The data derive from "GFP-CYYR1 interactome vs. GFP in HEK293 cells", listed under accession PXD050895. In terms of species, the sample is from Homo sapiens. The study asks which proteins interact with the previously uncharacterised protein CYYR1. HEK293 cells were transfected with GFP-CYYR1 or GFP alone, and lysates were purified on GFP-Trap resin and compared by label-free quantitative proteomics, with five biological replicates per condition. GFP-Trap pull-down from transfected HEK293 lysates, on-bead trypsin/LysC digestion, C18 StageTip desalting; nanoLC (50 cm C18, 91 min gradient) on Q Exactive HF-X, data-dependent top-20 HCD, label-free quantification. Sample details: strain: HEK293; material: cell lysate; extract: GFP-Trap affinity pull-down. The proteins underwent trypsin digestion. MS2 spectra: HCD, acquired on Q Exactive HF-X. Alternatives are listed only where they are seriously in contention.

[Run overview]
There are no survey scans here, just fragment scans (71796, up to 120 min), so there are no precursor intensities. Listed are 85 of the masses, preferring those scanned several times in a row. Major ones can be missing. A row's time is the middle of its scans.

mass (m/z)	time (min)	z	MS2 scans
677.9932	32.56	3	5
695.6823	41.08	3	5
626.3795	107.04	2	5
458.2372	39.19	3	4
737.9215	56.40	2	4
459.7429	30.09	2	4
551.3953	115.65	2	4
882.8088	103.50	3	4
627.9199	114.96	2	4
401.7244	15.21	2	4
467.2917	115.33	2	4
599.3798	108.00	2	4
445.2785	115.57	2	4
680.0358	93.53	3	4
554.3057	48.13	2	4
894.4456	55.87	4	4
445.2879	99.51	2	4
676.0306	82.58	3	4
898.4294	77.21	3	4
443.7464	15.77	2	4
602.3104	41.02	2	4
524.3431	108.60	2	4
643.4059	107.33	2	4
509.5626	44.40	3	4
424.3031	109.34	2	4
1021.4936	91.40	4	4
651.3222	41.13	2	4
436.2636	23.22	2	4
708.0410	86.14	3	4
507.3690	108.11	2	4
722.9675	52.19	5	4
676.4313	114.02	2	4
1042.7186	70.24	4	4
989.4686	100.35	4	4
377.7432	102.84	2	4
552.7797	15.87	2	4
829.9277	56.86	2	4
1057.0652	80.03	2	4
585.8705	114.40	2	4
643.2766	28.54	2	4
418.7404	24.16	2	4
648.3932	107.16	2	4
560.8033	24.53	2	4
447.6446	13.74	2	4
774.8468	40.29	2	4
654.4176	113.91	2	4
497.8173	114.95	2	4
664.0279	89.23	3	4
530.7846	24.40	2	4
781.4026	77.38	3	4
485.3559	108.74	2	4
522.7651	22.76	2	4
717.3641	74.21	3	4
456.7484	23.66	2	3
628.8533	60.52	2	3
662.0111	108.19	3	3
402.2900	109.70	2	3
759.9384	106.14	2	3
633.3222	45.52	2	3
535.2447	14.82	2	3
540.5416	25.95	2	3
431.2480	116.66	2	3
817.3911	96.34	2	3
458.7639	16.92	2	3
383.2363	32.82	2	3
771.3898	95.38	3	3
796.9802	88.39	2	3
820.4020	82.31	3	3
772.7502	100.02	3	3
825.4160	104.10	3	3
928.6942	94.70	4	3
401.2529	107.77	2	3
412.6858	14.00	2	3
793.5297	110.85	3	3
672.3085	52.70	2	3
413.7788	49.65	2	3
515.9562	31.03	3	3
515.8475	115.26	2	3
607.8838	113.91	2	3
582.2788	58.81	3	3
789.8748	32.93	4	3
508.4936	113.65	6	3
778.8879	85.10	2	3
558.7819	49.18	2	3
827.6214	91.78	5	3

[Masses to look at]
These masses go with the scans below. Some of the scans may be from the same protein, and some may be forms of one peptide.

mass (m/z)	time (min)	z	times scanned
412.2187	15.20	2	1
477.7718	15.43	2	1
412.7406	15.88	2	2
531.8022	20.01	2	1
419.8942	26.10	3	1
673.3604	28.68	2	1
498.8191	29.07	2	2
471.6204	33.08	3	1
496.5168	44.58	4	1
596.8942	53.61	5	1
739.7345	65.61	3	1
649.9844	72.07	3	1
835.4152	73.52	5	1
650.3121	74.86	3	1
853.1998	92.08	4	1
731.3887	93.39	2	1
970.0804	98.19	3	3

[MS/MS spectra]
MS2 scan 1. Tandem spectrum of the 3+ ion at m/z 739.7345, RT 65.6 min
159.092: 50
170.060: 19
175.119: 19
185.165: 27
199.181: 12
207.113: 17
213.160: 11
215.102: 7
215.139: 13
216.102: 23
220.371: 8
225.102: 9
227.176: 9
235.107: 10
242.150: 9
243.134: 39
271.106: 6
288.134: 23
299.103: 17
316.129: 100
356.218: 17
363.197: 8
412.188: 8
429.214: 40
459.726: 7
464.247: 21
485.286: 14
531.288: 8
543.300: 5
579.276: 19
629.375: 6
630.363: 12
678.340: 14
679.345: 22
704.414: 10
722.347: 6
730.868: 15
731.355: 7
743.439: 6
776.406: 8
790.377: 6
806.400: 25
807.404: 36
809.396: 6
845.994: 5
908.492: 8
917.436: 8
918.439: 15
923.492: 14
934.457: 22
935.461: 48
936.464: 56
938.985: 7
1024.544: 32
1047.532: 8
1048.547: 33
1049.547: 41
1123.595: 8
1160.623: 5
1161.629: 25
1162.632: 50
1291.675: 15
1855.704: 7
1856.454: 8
Annotated peaks:
ion	m/z
a2	185.17
y1	175.12
y6	630.36
b2	213.16
y5	531.29
y17^2	938.99
y7	743.44
Proposed peptide: VLQTEQAVKEYNALVAQ[Deamidated]GVR
Match confidence: leaning
Protein: Mth938 domain-containing protein (AAMDC, Q9H7C9), if the peptide is right

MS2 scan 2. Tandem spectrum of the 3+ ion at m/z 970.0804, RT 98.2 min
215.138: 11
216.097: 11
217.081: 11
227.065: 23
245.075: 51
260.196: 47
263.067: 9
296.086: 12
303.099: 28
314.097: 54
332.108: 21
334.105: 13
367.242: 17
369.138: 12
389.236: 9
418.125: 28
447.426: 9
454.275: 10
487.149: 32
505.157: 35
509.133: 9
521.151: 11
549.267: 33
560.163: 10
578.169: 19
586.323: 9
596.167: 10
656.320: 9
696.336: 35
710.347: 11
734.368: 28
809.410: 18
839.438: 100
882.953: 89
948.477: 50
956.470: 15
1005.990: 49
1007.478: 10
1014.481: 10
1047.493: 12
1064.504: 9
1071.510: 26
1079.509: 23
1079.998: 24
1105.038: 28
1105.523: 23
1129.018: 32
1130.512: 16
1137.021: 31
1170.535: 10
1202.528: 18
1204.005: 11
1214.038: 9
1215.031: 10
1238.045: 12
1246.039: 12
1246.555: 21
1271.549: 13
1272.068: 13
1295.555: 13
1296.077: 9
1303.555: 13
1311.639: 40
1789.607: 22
Annotated peaks:
ion	m/z
y14^2	839.44
y15^2	882.95
int. EDS-H2O	314.10
int. ED	245.08
y16^2	948.48
y17^2	1005.99
y2	260.20
y11	1311.64
y6	696.34
b4	505.16
y5	549.27
b4-H2O	487.15
y19^2	1137.02
y12^2	734.37
b2	303.10
b3	418.13
y18^2	1079.51
int. ED-H2O	227.07
int. EDS	332.11
y20^2	1202.53
y7	809.41
int. PLR	367.24
y22^2	1303.56
int. DSM	334.11
y21^2	1246.04
int. ED-CO	217.08
y20-CH4SO^2	1170.54
int. SPLR	454.28
int. DM[Oxidation]	263.07
y11^2	656.32
y3	389.24
int. MDM[Oxidation]D	509.13
Proposed peptide: [Acetyl]-MEDSMDM[Oxidation]DMSPLRPQNYLFGCELK
Match confidence: tentative
Lower-ranked matches: [Acetyl]-MEDSM[Oxidation]DMDMSPLRPQNYLFGCELK (tentative); [Acetyl]-MEDSMDMDM[Oxidation]SPLRPQNYLFGCELK (doubtful)
Protein: Nucleophosmin (NPM1, P06748)

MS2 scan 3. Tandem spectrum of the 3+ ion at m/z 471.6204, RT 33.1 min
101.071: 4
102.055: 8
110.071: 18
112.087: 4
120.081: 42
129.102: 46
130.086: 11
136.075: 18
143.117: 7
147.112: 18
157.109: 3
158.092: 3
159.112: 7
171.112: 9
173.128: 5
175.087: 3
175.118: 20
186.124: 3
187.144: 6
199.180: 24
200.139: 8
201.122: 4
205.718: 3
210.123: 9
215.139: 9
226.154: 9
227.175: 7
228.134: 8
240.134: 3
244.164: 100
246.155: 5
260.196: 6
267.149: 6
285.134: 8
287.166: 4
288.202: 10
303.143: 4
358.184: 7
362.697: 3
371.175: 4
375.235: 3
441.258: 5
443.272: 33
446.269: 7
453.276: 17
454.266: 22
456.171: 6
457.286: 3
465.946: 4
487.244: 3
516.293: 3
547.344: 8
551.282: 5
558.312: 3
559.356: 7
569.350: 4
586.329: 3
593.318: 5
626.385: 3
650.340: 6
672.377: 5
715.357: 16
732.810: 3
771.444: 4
Annotated peaks:
ion	m/z
y1	175.12
Imm-Y	136.08
y10^2	547.34
y4	446.27
y5	559.36
b2-NH3	303.14
Imm-R-NH3	112.09
b10^2	569.35
b4^2	287.17
prec-NH3^3	465.95
y3	375.24
y1-NH3	158.09
y1-H2O	157.11
b6-NH3^2	362.70
Proposed peptide: YRPRAPIIAVTR
Match confidence: fairly confident
Protein: Pyruvate kinase PKM (PKM, P14618)

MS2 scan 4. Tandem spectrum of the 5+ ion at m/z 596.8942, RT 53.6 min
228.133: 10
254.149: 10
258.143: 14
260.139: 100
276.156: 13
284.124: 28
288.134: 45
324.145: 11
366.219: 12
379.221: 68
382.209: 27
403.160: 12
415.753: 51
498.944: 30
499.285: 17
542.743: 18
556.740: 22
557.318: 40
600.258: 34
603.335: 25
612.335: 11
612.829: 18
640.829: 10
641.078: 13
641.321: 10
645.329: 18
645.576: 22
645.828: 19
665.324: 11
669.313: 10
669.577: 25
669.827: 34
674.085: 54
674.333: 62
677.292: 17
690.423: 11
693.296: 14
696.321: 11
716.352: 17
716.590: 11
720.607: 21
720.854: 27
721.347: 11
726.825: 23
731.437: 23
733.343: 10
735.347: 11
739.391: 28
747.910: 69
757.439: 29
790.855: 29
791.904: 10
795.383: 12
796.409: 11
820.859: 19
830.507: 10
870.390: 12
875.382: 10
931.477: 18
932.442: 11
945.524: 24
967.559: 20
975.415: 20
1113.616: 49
Annotated peaks:
ion	m/z
a2	260.14
y14^2	747.91
y7^2	415.75
y10	1113.62
b2	288.13
y10^2	557.32
y14^3	498.94
y14-NH3^2	739.39
int. PAD	284.12
int. PGVQ	382.21
y5	603.34
y8	945.52
y6	731.44
b14^2	820.86
y11-NH3^2	612.83
y2-H2O	258.14
y2	276.16
b15^2	870.39
y6^2	366.22
b3	403.16
y11-H2O^2	612.34
y7	830.51
int. PGV	254.15
int. VQ	228.13
Proposed peptide: TWDWRETGTEHSPGVQPADVKEVVEK
Match confidence: fairly confident
Protein: Mth938 domain-containing protein (AAMDC, Q9H7C9)

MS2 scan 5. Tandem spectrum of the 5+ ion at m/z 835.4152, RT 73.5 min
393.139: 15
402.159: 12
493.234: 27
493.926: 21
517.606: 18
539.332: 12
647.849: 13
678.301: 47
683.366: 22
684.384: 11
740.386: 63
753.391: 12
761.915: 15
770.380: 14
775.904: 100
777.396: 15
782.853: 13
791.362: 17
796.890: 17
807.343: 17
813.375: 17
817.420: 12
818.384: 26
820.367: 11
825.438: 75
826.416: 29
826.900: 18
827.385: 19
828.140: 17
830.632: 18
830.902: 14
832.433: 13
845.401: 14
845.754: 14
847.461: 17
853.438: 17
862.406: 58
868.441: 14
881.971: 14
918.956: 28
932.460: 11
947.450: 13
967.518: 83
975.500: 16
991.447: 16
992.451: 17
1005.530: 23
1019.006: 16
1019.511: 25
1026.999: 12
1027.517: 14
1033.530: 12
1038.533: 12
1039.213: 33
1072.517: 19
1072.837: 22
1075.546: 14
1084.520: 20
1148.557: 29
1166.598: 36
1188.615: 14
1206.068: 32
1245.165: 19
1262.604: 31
Annotated peaks:
ion	m/z
b15^2	775.90
b16^2	825.44
b14^2	740.39
y23^2	1206.07
y24^2	1262.60
y22^2	1148.56
y17^2	918.96
y9	1019.51
b13^2	683.37
b14^3	493.93
y20^2	1084.52
b15^3	517.61
y16^2	853.44
y15^2	796.89
y7	847.46
y18^2	975.50
b17^2	881.97
b12^2	647.85
y14^2	753.39
y19^2	1027.00
Proposed peptide: KPRPTRAEGSDVANAVLDGADCIMLSGETAKGDYPLEAVR
Match confidence: fairly confident
Protein: Pyruvate kinase PKM (PKM, P14618)

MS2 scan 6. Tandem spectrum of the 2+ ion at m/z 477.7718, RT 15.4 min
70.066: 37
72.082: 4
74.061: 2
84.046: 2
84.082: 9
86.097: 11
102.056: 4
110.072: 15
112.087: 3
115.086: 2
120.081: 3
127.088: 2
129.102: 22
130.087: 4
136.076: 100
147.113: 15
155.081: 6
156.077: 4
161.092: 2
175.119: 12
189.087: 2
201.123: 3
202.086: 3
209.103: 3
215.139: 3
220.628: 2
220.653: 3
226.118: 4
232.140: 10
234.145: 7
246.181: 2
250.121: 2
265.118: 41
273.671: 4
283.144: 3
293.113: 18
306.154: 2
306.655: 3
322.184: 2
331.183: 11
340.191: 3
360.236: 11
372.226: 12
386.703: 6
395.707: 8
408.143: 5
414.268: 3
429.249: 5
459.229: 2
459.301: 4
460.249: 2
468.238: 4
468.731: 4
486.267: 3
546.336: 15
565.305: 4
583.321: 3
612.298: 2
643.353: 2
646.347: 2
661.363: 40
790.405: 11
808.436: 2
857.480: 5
Annotated peaks:
ion	m/z
Imm-P	70.07
y1-H2O	129.10
y1	147.11
y3	372.23
Imm-K-NH3	84.08
b9-H2O^2	395.71
b2	155.08
y9^2	429.25
y9	857.48
b7-H2O	565.31
y1-NH3	130.09
Imm-V	72.08
b7	583.32
Imm-Q-NH3	84.05
b9	808.44
a2	127.09
Proposed peptide: PGGGSKVPQK
Match confidence: doubtful
Protein: Nucleophosmin (NPM1, P06748), if the peptide is right

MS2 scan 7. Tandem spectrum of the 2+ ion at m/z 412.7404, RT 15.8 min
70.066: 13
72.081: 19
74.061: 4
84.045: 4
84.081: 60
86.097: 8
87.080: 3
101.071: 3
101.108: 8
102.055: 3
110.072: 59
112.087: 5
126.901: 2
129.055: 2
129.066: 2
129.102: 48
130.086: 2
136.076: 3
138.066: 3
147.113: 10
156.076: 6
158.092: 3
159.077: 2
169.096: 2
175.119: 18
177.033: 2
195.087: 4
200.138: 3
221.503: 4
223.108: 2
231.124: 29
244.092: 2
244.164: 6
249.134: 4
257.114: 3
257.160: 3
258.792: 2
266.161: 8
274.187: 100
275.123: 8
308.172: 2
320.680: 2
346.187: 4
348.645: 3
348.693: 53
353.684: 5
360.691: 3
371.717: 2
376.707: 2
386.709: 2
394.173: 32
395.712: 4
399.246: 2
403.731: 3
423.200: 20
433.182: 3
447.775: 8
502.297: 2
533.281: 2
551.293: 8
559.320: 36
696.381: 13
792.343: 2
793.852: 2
Annotated peaks:
ion	m/z
y2	274.19
Imm-K-NH3	84.08
Imm-H	110.07
y6^2	348.69
y5	559.32
int. HGID	423.20
Imm-V	72.08
y1	175.12
y6	696.38
b2	266.16
a1	101.11
Imm-L/I	86.10
b5	551.29
Imm-R-NH3	112.09
int. HG	195.09
b2-NH3	249.13
y2-NH3	257.16
y1-NH3	158.09
prec-H2O^2	403.73
b5-H2O	533.28
y4	502.30
int. HGI	308.17
Proposed peptide: KHGIDVR
Match confidence: confident
Protein: Mth938 domain-containing protein (AAMDC, Q9H7C9)

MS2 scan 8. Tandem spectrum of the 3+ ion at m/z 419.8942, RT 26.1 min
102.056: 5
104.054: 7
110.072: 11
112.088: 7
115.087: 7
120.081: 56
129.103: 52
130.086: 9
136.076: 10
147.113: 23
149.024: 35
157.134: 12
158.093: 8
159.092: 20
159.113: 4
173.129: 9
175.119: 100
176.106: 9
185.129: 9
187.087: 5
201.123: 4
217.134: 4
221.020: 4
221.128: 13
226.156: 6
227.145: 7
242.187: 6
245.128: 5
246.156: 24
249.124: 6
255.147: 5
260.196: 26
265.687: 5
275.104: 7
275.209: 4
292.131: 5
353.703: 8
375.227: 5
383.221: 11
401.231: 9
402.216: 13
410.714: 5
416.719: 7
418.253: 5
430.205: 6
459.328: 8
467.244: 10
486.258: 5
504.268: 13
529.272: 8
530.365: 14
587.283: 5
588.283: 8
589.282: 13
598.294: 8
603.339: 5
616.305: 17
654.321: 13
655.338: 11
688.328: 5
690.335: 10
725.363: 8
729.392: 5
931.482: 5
Annotated peaks:
ion	m/z
y1-H2O	129.10
y2	260.20
y1	147.11
y4	504.27
b7	655.34
y1-NH3	130.09
y2-H2O	242.19
y5	603.34
Imm-E	102.06
y4-H2O	486.26
y3	375.23
y9	931.48
Proposed peptide: TPKGPSSVEDIK
Match confidence: fairly confident
Protein: Nucleophosmin (NPM1, P06748)
Likely interfering peptide: ERSGVSLAALKK, charge 3, m/z 420.25; its peaks: y2 275.21, b4 430.21, y4 459.33, b5 529.27, y5 530.37, b6 616.31, b7 729.39

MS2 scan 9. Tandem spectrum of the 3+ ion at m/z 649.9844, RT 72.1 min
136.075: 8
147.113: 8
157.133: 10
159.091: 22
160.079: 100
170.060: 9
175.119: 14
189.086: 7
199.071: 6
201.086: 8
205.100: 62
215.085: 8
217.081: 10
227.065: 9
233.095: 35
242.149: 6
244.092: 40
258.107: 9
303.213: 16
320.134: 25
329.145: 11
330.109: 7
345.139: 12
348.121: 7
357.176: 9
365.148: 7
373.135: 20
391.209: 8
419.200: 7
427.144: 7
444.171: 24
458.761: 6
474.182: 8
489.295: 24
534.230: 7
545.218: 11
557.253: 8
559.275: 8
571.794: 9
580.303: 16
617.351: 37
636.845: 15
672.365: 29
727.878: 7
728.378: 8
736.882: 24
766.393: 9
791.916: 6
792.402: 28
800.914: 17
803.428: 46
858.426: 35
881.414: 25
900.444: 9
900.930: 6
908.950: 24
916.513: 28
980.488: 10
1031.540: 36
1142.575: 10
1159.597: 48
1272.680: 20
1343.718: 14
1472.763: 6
Annotated peaks:
ion	m/z
a2	205.10
y8	1159.60
y5	803.43
int. DQ	244.09
y4	617.35
y7	1031.54
b2	233.10
y13^2	858.43
y10^2	672.37
y12-NH3^2	792.40
y6	916.51
int. DQEA	444.17
y14^2	908.95
y3	489.30
y11^2	736.88
Imm-W	159.09
int. DQE	373.14
y9	1272.68
y12^2	800.91
y2	303.21
y8^2	580.30
y9^2	636.85
y10	1343.72
int. TDQ	345.14
int. QEA	329.15
int. TD	217.08
y8-NH3	1142.58
int. QE	258.11
y8-NH3^2	571.79
int. IQD	357.18
y14-NH3^2	900.44
y11-H2O^2 13C	728.38
y1	147.11
b2-H2O	215.09
int. TDQE	474.18
int. EA	201.09
b3-H2O	330.11
b3	348.12
int. TD-CO	189.09
y11-H2O^2	727.88
y6^2	458.76
y11	1472.76
int. IQ	242.15
int. TD-H2O	199.07
Proposed peptide: MTDQEAIQDLWQWRK
Match confidence: confident
Protein: Nucleophosmin (NPM1, P06748)

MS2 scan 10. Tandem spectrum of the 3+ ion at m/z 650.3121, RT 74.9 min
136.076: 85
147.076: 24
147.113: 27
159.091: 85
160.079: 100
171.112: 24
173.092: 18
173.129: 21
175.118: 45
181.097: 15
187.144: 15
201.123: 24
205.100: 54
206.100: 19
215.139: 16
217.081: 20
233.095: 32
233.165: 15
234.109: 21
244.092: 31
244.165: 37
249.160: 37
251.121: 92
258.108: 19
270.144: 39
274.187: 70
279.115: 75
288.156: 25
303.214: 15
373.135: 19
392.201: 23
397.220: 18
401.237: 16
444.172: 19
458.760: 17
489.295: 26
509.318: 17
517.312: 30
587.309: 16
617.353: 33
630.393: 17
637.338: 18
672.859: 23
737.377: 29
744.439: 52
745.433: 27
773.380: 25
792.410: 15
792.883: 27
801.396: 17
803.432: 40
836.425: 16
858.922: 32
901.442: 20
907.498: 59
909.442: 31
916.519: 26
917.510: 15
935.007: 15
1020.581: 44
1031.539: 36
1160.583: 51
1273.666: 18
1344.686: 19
Relative to scan 9, this peptide measures about 0.98 Da heavier. Recurring here: scan 9's y1, y2, y3, y4, y5, y6, y6^2 and y7. Shifted by that mass, divided by the ion's charge: that scan's y8 to 1160.58, y9 to 1273.67, y9^2 to 637.34, y10 to 1344.69, y10^2 to 672.86.
Annotated peaks:
ion	m/z
Imm-W	159.09
a2	205.10
y8	1160.58
y5	803.43
y7	1031.54
y4	617.35
b2	233.10
y13^2	858.92
y14^2	909.44
y11^2	737.38
y1	147.11
y12-NH3^2	792.88
y3	489.30
y6	916.52
y10^2	672.86
int. DQE	373.14
y10	1344.69
int. DQEA	444.17
y9^2	637.34
y9	1273.67
y12^2	801.40
y6^2	458.76
y12-H2O^2	792.41
y2	303.21
Proposed peptide: MTDQEAIQ[Deamidated]DLWQWRK
Match confidence: confident
Protein: Nucleophosmin (NPM1, P06748)

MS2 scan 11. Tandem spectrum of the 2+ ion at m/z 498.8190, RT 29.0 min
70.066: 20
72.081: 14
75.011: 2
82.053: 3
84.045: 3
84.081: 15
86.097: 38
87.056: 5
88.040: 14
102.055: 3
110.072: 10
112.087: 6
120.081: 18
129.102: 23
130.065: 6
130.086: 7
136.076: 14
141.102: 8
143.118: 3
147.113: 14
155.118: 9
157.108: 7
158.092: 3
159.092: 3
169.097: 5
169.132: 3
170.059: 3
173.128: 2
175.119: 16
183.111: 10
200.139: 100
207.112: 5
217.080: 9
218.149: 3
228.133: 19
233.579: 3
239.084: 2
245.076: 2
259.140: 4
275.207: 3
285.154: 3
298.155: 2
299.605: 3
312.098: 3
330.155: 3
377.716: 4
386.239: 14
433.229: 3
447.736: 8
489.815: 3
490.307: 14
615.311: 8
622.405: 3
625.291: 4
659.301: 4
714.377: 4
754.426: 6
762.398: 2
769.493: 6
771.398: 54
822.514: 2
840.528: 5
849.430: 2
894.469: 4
Annotated peaks:
ion	m/z
Imm-L/I	86.10
Imm-P	70.07
y1	175.12
prec-NH3^2	490.31
Imm-V	72.08
y1-H2O	157.11
Imm-R-NH3	112.09
y7	769.49
y8	840.53
y2-NH3	259.14
b6	622.41
prec-H2O^2	489.82
y1-NH3	158.09
b8	822.51
Proposed peptide: RAPIIAVTR
Match confidence: leaning
Protein: Pyruvate kinase PKM (PKM, P14618), if the peptide is right

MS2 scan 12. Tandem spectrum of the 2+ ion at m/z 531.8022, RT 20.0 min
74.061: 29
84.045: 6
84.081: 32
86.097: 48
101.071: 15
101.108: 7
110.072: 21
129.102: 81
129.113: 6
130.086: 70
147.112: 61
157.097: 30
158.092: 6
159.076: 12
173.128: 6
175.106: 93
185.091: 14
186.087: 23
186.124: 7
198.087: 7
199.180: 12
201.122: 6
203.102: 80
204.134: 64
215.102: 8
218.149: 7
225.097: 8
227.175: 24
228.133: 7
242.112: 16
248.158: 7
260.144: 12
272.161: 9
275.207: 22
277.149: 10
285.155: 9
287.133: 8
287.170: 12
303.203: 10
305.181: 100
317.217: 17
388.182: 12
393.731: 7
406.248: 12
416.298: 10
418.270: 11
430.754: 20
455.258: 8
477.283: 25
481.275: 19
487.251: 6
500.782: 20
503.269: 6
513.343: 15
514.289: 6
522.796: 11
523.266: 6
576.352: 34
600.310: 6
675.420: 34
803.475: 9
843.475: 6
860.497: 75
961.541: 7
Annotated peaks:
ion	m/z
a2	175.11
y1-H2O	129.10
b2	203.10
y8	860.50
y1-NH3	130.09
y1	147.11
y5	576.35
y6	675.42
Imm-K-NH3	84.08
a1	74.06
y4	477.28
int. GQ	186.09
y2	275.21
y8^2	430.75
y9^2	481.28
b3-H2O	242.11
Imm-Q	101.07
b2-H2O	185.09
int. TG	159.08
y3	406.25
int. MK	260.14
b4	388.18
prec-H2O^2	522.80
y7	803.48
int. GQV	285.16
int. TGQ	287.13
Imm-K	101.11
y7-NH3^2	393.73
y9	961.54
int. QV	228.13
y8-NH3	843.48
b5	487.25
Imm-Q-NH3	84.05
int. GQ-CO	158.09
Proposed peptide: TTGQVVAMKK
Match confidence: confident
Protein: Cyclin-dependent kinase 1 (CDK1, P06493)

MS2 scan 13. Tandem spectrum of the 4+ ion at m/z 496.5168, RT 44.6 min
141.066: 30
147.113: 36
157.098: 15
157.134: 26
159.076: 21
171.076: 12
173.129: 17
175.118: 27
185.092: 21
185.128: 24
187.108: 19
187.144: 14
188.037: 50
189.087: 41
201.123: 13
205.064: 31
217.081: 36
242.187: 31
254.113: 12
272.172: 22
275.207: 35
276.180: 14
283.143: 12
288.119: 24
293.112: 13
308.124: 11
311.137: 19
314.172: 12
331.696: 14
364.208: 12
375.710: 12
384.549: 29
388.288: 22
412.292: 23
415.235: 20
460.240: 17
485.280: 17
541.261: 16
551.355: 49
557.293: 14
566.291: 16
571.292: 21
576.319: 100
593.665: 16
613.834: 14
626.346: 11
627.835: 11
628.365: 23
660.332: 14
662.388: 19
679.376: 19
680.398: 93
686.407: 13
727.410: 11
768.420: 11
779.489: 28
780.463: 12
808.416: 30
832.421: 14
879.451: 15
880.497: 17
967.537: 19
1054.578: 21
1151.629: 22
Annotated peaks:
ion	m/z
y10^2	576.32
y5	680.40
y4	551.36
y1	147.11
y2	275.21
b2	205.06
b2-CH4SO	141.07
y10^3	384.55
int. SEA	288.12
int. ALKV	412.29
y10	1151.63
y3	388.29
y9	1054.58
y5-H2O	662.39
y8	967.54
y16^3	593.67
b6-CH4SO	541.26
b8	832.42
y4^2	276.18
y5-H2O^2	331.70
int. EAL	314.17
b8-CH4SO	768.42
Proposed peptide: GM[Oxidation]SEALKVPSSTVEYLKK
Match confidence: confident
Protein: Mth938 domain-containing protein (AAMDC, Q9H7C9)

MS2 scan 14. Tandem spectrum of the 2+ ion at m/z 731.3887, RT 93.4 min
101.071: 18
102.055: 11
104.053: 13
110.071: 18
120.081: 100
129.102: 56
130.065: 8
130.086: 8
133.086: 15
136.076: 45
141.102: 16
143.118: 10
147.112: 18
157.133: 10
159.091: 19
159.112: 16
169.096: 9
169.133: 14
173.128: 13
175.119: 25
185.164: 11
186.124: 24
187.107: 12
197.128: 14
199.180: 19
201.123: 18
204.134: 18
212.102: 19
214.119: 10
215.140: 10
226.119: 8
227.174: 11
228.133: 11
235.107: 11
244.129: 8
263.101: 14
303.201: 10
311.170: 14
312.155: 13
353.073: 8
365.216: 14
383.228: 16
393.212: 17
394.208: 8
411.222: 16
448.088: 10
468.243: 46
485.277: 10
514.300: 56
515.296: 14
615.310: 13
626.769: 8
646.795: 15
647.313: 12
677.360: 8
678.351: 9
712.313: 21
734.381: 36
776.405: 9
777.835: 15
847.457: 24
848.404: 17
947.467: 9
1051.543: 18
Annotated peaks:
ion	m/z
Imm-F	120.08
y1-H2O	129.10
y5	514.30
b5	468.24
Imm-Y	136.08
y7	734.38
y8	847.46
y2-H2O	186.12
int. PN	212.10
y2	204.13
Imm-Q	101.07
y1	147.11
y10	1051.54
int. IS	201.12
b4-H2O	393.21
b4	411.22
a4	383.23
int. PNV	311.17
a2	197.13
b6	615.31
b3	312.16
int. IS-CO	173.13
y2-NH3	187.11
int. NV	214.12
y3	303.20
int. SVG-H2O	226.12
y6	677.36
y1-NH3	130.09
int. SVG	244.13
Proposed peptide: [Gln->pyro-Glu]-QISVGFIGYPNVGK
Match confidence: confident
Protein: Nucleolar GTP-binding protein 2 (GNL2, Q13823)

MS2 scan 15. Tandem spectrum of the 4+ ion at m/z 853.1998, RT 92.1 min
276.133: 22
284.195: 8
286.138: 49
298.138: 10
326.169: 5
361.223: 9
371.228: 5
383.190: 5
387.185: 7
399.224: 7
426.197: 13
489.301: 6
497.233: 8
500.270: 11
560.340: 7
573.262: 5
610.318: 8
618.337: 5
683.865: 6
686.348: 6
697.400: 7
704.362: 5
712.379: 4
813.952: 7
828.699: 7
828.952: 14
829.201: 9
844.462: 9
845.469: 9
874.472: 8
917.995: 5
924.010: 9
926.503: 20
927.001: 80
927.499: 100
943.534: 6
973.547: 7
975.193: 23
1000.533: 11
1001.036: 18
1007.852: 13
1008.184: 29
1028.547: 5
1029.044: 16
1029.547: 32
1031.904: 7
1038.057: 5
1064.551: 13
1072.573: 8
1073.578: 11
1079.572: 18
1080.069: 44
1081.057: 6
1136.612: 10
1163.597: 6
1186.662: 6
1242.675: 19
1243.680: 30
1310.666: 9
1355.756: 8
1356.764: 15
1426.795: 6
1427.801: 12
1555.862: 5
Annotated peaks:
ion	m/z
y18-NH3^2	1029.55
y25^3 13C	1008.18
b3	276.13
y18-H2O^2	1029.04
prec-H3PO4^4 13C	828.95
y27^3	1064.55
y25^3	1007.85
prec-H3PO4^4 13C2	829.20
y16^2	924.01
y15^2	874.47
y17^2	973.55
prec-H3PO4^4	828.70
y18^2	1038.06
y10	1028.55
Proposed peptide: AFGIPIRVY[Phospho]THEVVTLWYRSPEVLLGSAR
Match confidence: tentative
Lower-ranked matches: AFGIPIRVYT[Phospho]HEVVTLWYRSPEVLLGSAR (doubtful)
Protein: Cyclin-dependent kinase 1 (CDK1, P06493), if the peptide is right

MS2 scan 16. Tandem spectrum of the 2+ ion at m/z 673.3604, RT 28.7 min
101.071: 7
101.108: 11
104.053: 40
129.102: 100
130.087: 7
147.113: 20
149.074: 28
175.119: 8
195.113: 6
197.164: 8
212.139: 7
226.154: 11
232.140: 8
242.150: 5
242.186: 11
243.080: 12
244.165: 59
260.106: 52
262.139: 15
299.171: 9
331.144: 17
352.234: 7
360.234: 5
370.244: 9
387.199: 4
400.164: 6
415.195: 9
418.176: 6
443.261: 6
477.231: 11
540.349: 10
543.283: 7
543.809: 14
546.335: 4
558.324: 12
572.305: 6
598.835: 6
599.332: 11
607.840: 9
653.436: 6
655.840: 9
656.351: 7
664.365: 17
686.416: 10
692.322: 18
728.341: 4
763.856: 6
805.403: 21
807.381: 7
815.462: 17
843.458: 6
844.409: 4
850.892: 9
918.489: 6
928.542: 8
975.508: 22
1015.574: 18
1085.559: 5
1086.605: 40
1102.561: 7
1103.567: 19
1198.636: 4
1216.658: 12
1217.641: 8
Annotated peaks:
ion	m/z
y1-H2O	129.10
y2	244.17
b2	260.11
Imm-M	104.05
y11	1086.61
y1	147.11
y10	1015.57
prec-H2O^2	664.37
b3	331.14
y8	815.46
y11^2	543.81
b2-NH3	243.08
y6	558.32
y2-H2O	226.15
y12-NH3^2	599.33
Imm-K	101.11
y7	686.42
y12^2	607.84
y9	928.54
b11	1102.56
Imm-Q	101.07
y1-NH3	130.09
b4-H2O	400.16
b4	418.18
y12-H2O^2	598.84
Proposed peptide: MQASIEKGGSLPK
Match confidence: confident
Protein: Nucleophosmin (NPM1, P06748)
Likely interfering peptide: KLQGILSQSQDK, charge 2, m/z 672.88; its peaks: b2 242.19, y2 262.14, b3 370.24, y4 477.23, b5 540.35, b6 653.44, y6 692.32, y7 805.40, y8 918.49, y9 975.51, y10 1103.57, b11 1198.64, y11 1216.66

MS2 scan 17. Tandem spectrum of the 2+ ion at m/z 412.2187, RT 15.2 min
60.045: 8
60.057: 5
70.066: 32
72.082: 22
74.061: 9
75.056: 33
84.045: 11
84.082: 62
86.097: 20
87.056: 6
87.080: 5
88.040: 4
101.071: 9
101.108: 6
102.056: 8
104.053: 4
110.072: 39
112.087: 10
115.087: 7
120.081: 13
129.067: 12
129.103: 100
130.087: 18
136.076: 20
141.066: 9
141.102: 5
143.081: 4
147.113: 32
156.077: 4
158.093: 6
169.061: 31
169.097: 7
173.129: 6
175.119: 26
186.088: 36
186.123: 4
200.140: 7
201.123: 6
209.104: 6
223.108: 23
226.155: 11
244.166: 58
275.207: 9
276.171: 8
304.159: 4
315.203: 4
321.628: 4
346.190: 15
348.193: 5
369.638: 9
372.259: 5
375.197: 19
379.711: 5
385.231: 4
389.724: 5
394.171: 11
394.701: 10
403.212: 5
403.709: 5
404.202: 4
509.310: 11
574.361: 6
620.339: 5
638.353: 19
Annotated peaks:
ion	m/z
y1-H2O	129.10
Imm-K-NH3	84.08
b2	186.09
y1	147.11
b2-NH3	169.06
y5	638.35
y6-NH3^2	375.20
y1-NH3	130.09
Imm-F	120.08
Imm-E-H2O	84.05
y4	509.31
Imm-Q	101.07
y2	275.21
Imm-E	102.06
Imm-S	60.05
a2	158.09
Imm-K	101.11
y5-H2O	620.34
prec-NH3^2	403.71
prec-H2O^2	403.21
Proposed peptide: GQESFKK
Match confidence: fairly confident
Protein: Nucleophosmin (NPM1, P06748)

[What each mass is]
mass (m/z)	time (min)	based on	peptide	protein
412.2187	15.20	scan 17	GQESFKK	NPM1
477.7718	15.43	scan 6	PGGGSKVPQK (only a guess)	NPM1, if the peptide is right
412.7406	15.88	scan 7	KHGIDVR	AAMDC
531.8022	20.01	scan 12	TTGQVVAMKK	CDK1
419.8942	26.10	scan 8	TPKGPSSVEDIK	NPM1
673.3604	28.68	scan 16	MQASIEKGGSLPK	NPM1
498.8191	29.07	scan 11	RAPIIAVTR (uncertain)	PKM, if the peptide is right
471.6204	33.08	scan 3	YRPRAPIIAVTR	PKM
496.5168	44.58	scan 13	GM[Oxidation]SEALKVPSSTVEYLKK	AAMDC
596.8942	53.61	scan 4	TWDWRETGTEHSPGVQPADVKEVVEK	AAMDC
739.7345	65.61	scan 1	VLQTEQAVKEYNALVAQ[Deamidated]GVR (uncertain)	AAMDC, if the peptide is right
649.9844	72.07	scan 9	MTDQEAIQDLWQWRK	NPM1
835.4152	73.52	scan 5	KPRPTRAEGSDVANAVLDGADCIMLSGETAKGDYPLEAVR	PKM
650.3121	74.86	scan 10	MTDQEAIQ[Deamidated]DLWQWRK	NPM1
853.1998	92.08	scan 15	AFGIPIRVY[Phospho]THEVVTLWYRSPEVLLGSAR (uncertain)	CDK1, if the peptide is right
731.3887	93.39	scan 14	[Gln->pyro-Glu]-QISVGFIGYPNVGK	GNL2
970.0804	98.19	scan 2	[Acetyl]-MEDSMDM[Oxidation]DMSPLRPQNYLFGCELK (site uncertain)	NPM1

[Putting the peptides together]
- Scans 2, 8, 9, 10, 16 and 17: 5 peptides of Nucleophosmin (NPM1, P06748). These scans cover residues 1-24, 224-230, 237-248, 251-263 and 278-292 of its 294 residues. Scan 6 may belong here too.
- Scans 3 and 5: 2 peptides of Pyruvate kinase PKM (PKM, P14618). These scans cover residues 337-376 and 444-455 of its 531 residues. Scan 11 may belong here too.
- Scans 4, 7 and 13: 3 peptides of Mth938 domain-containing protein (AAMDC, Q9H7C9). These scans cover residues 35-60 and 70-93 of its 122 residues. Scan 1 may belong here too.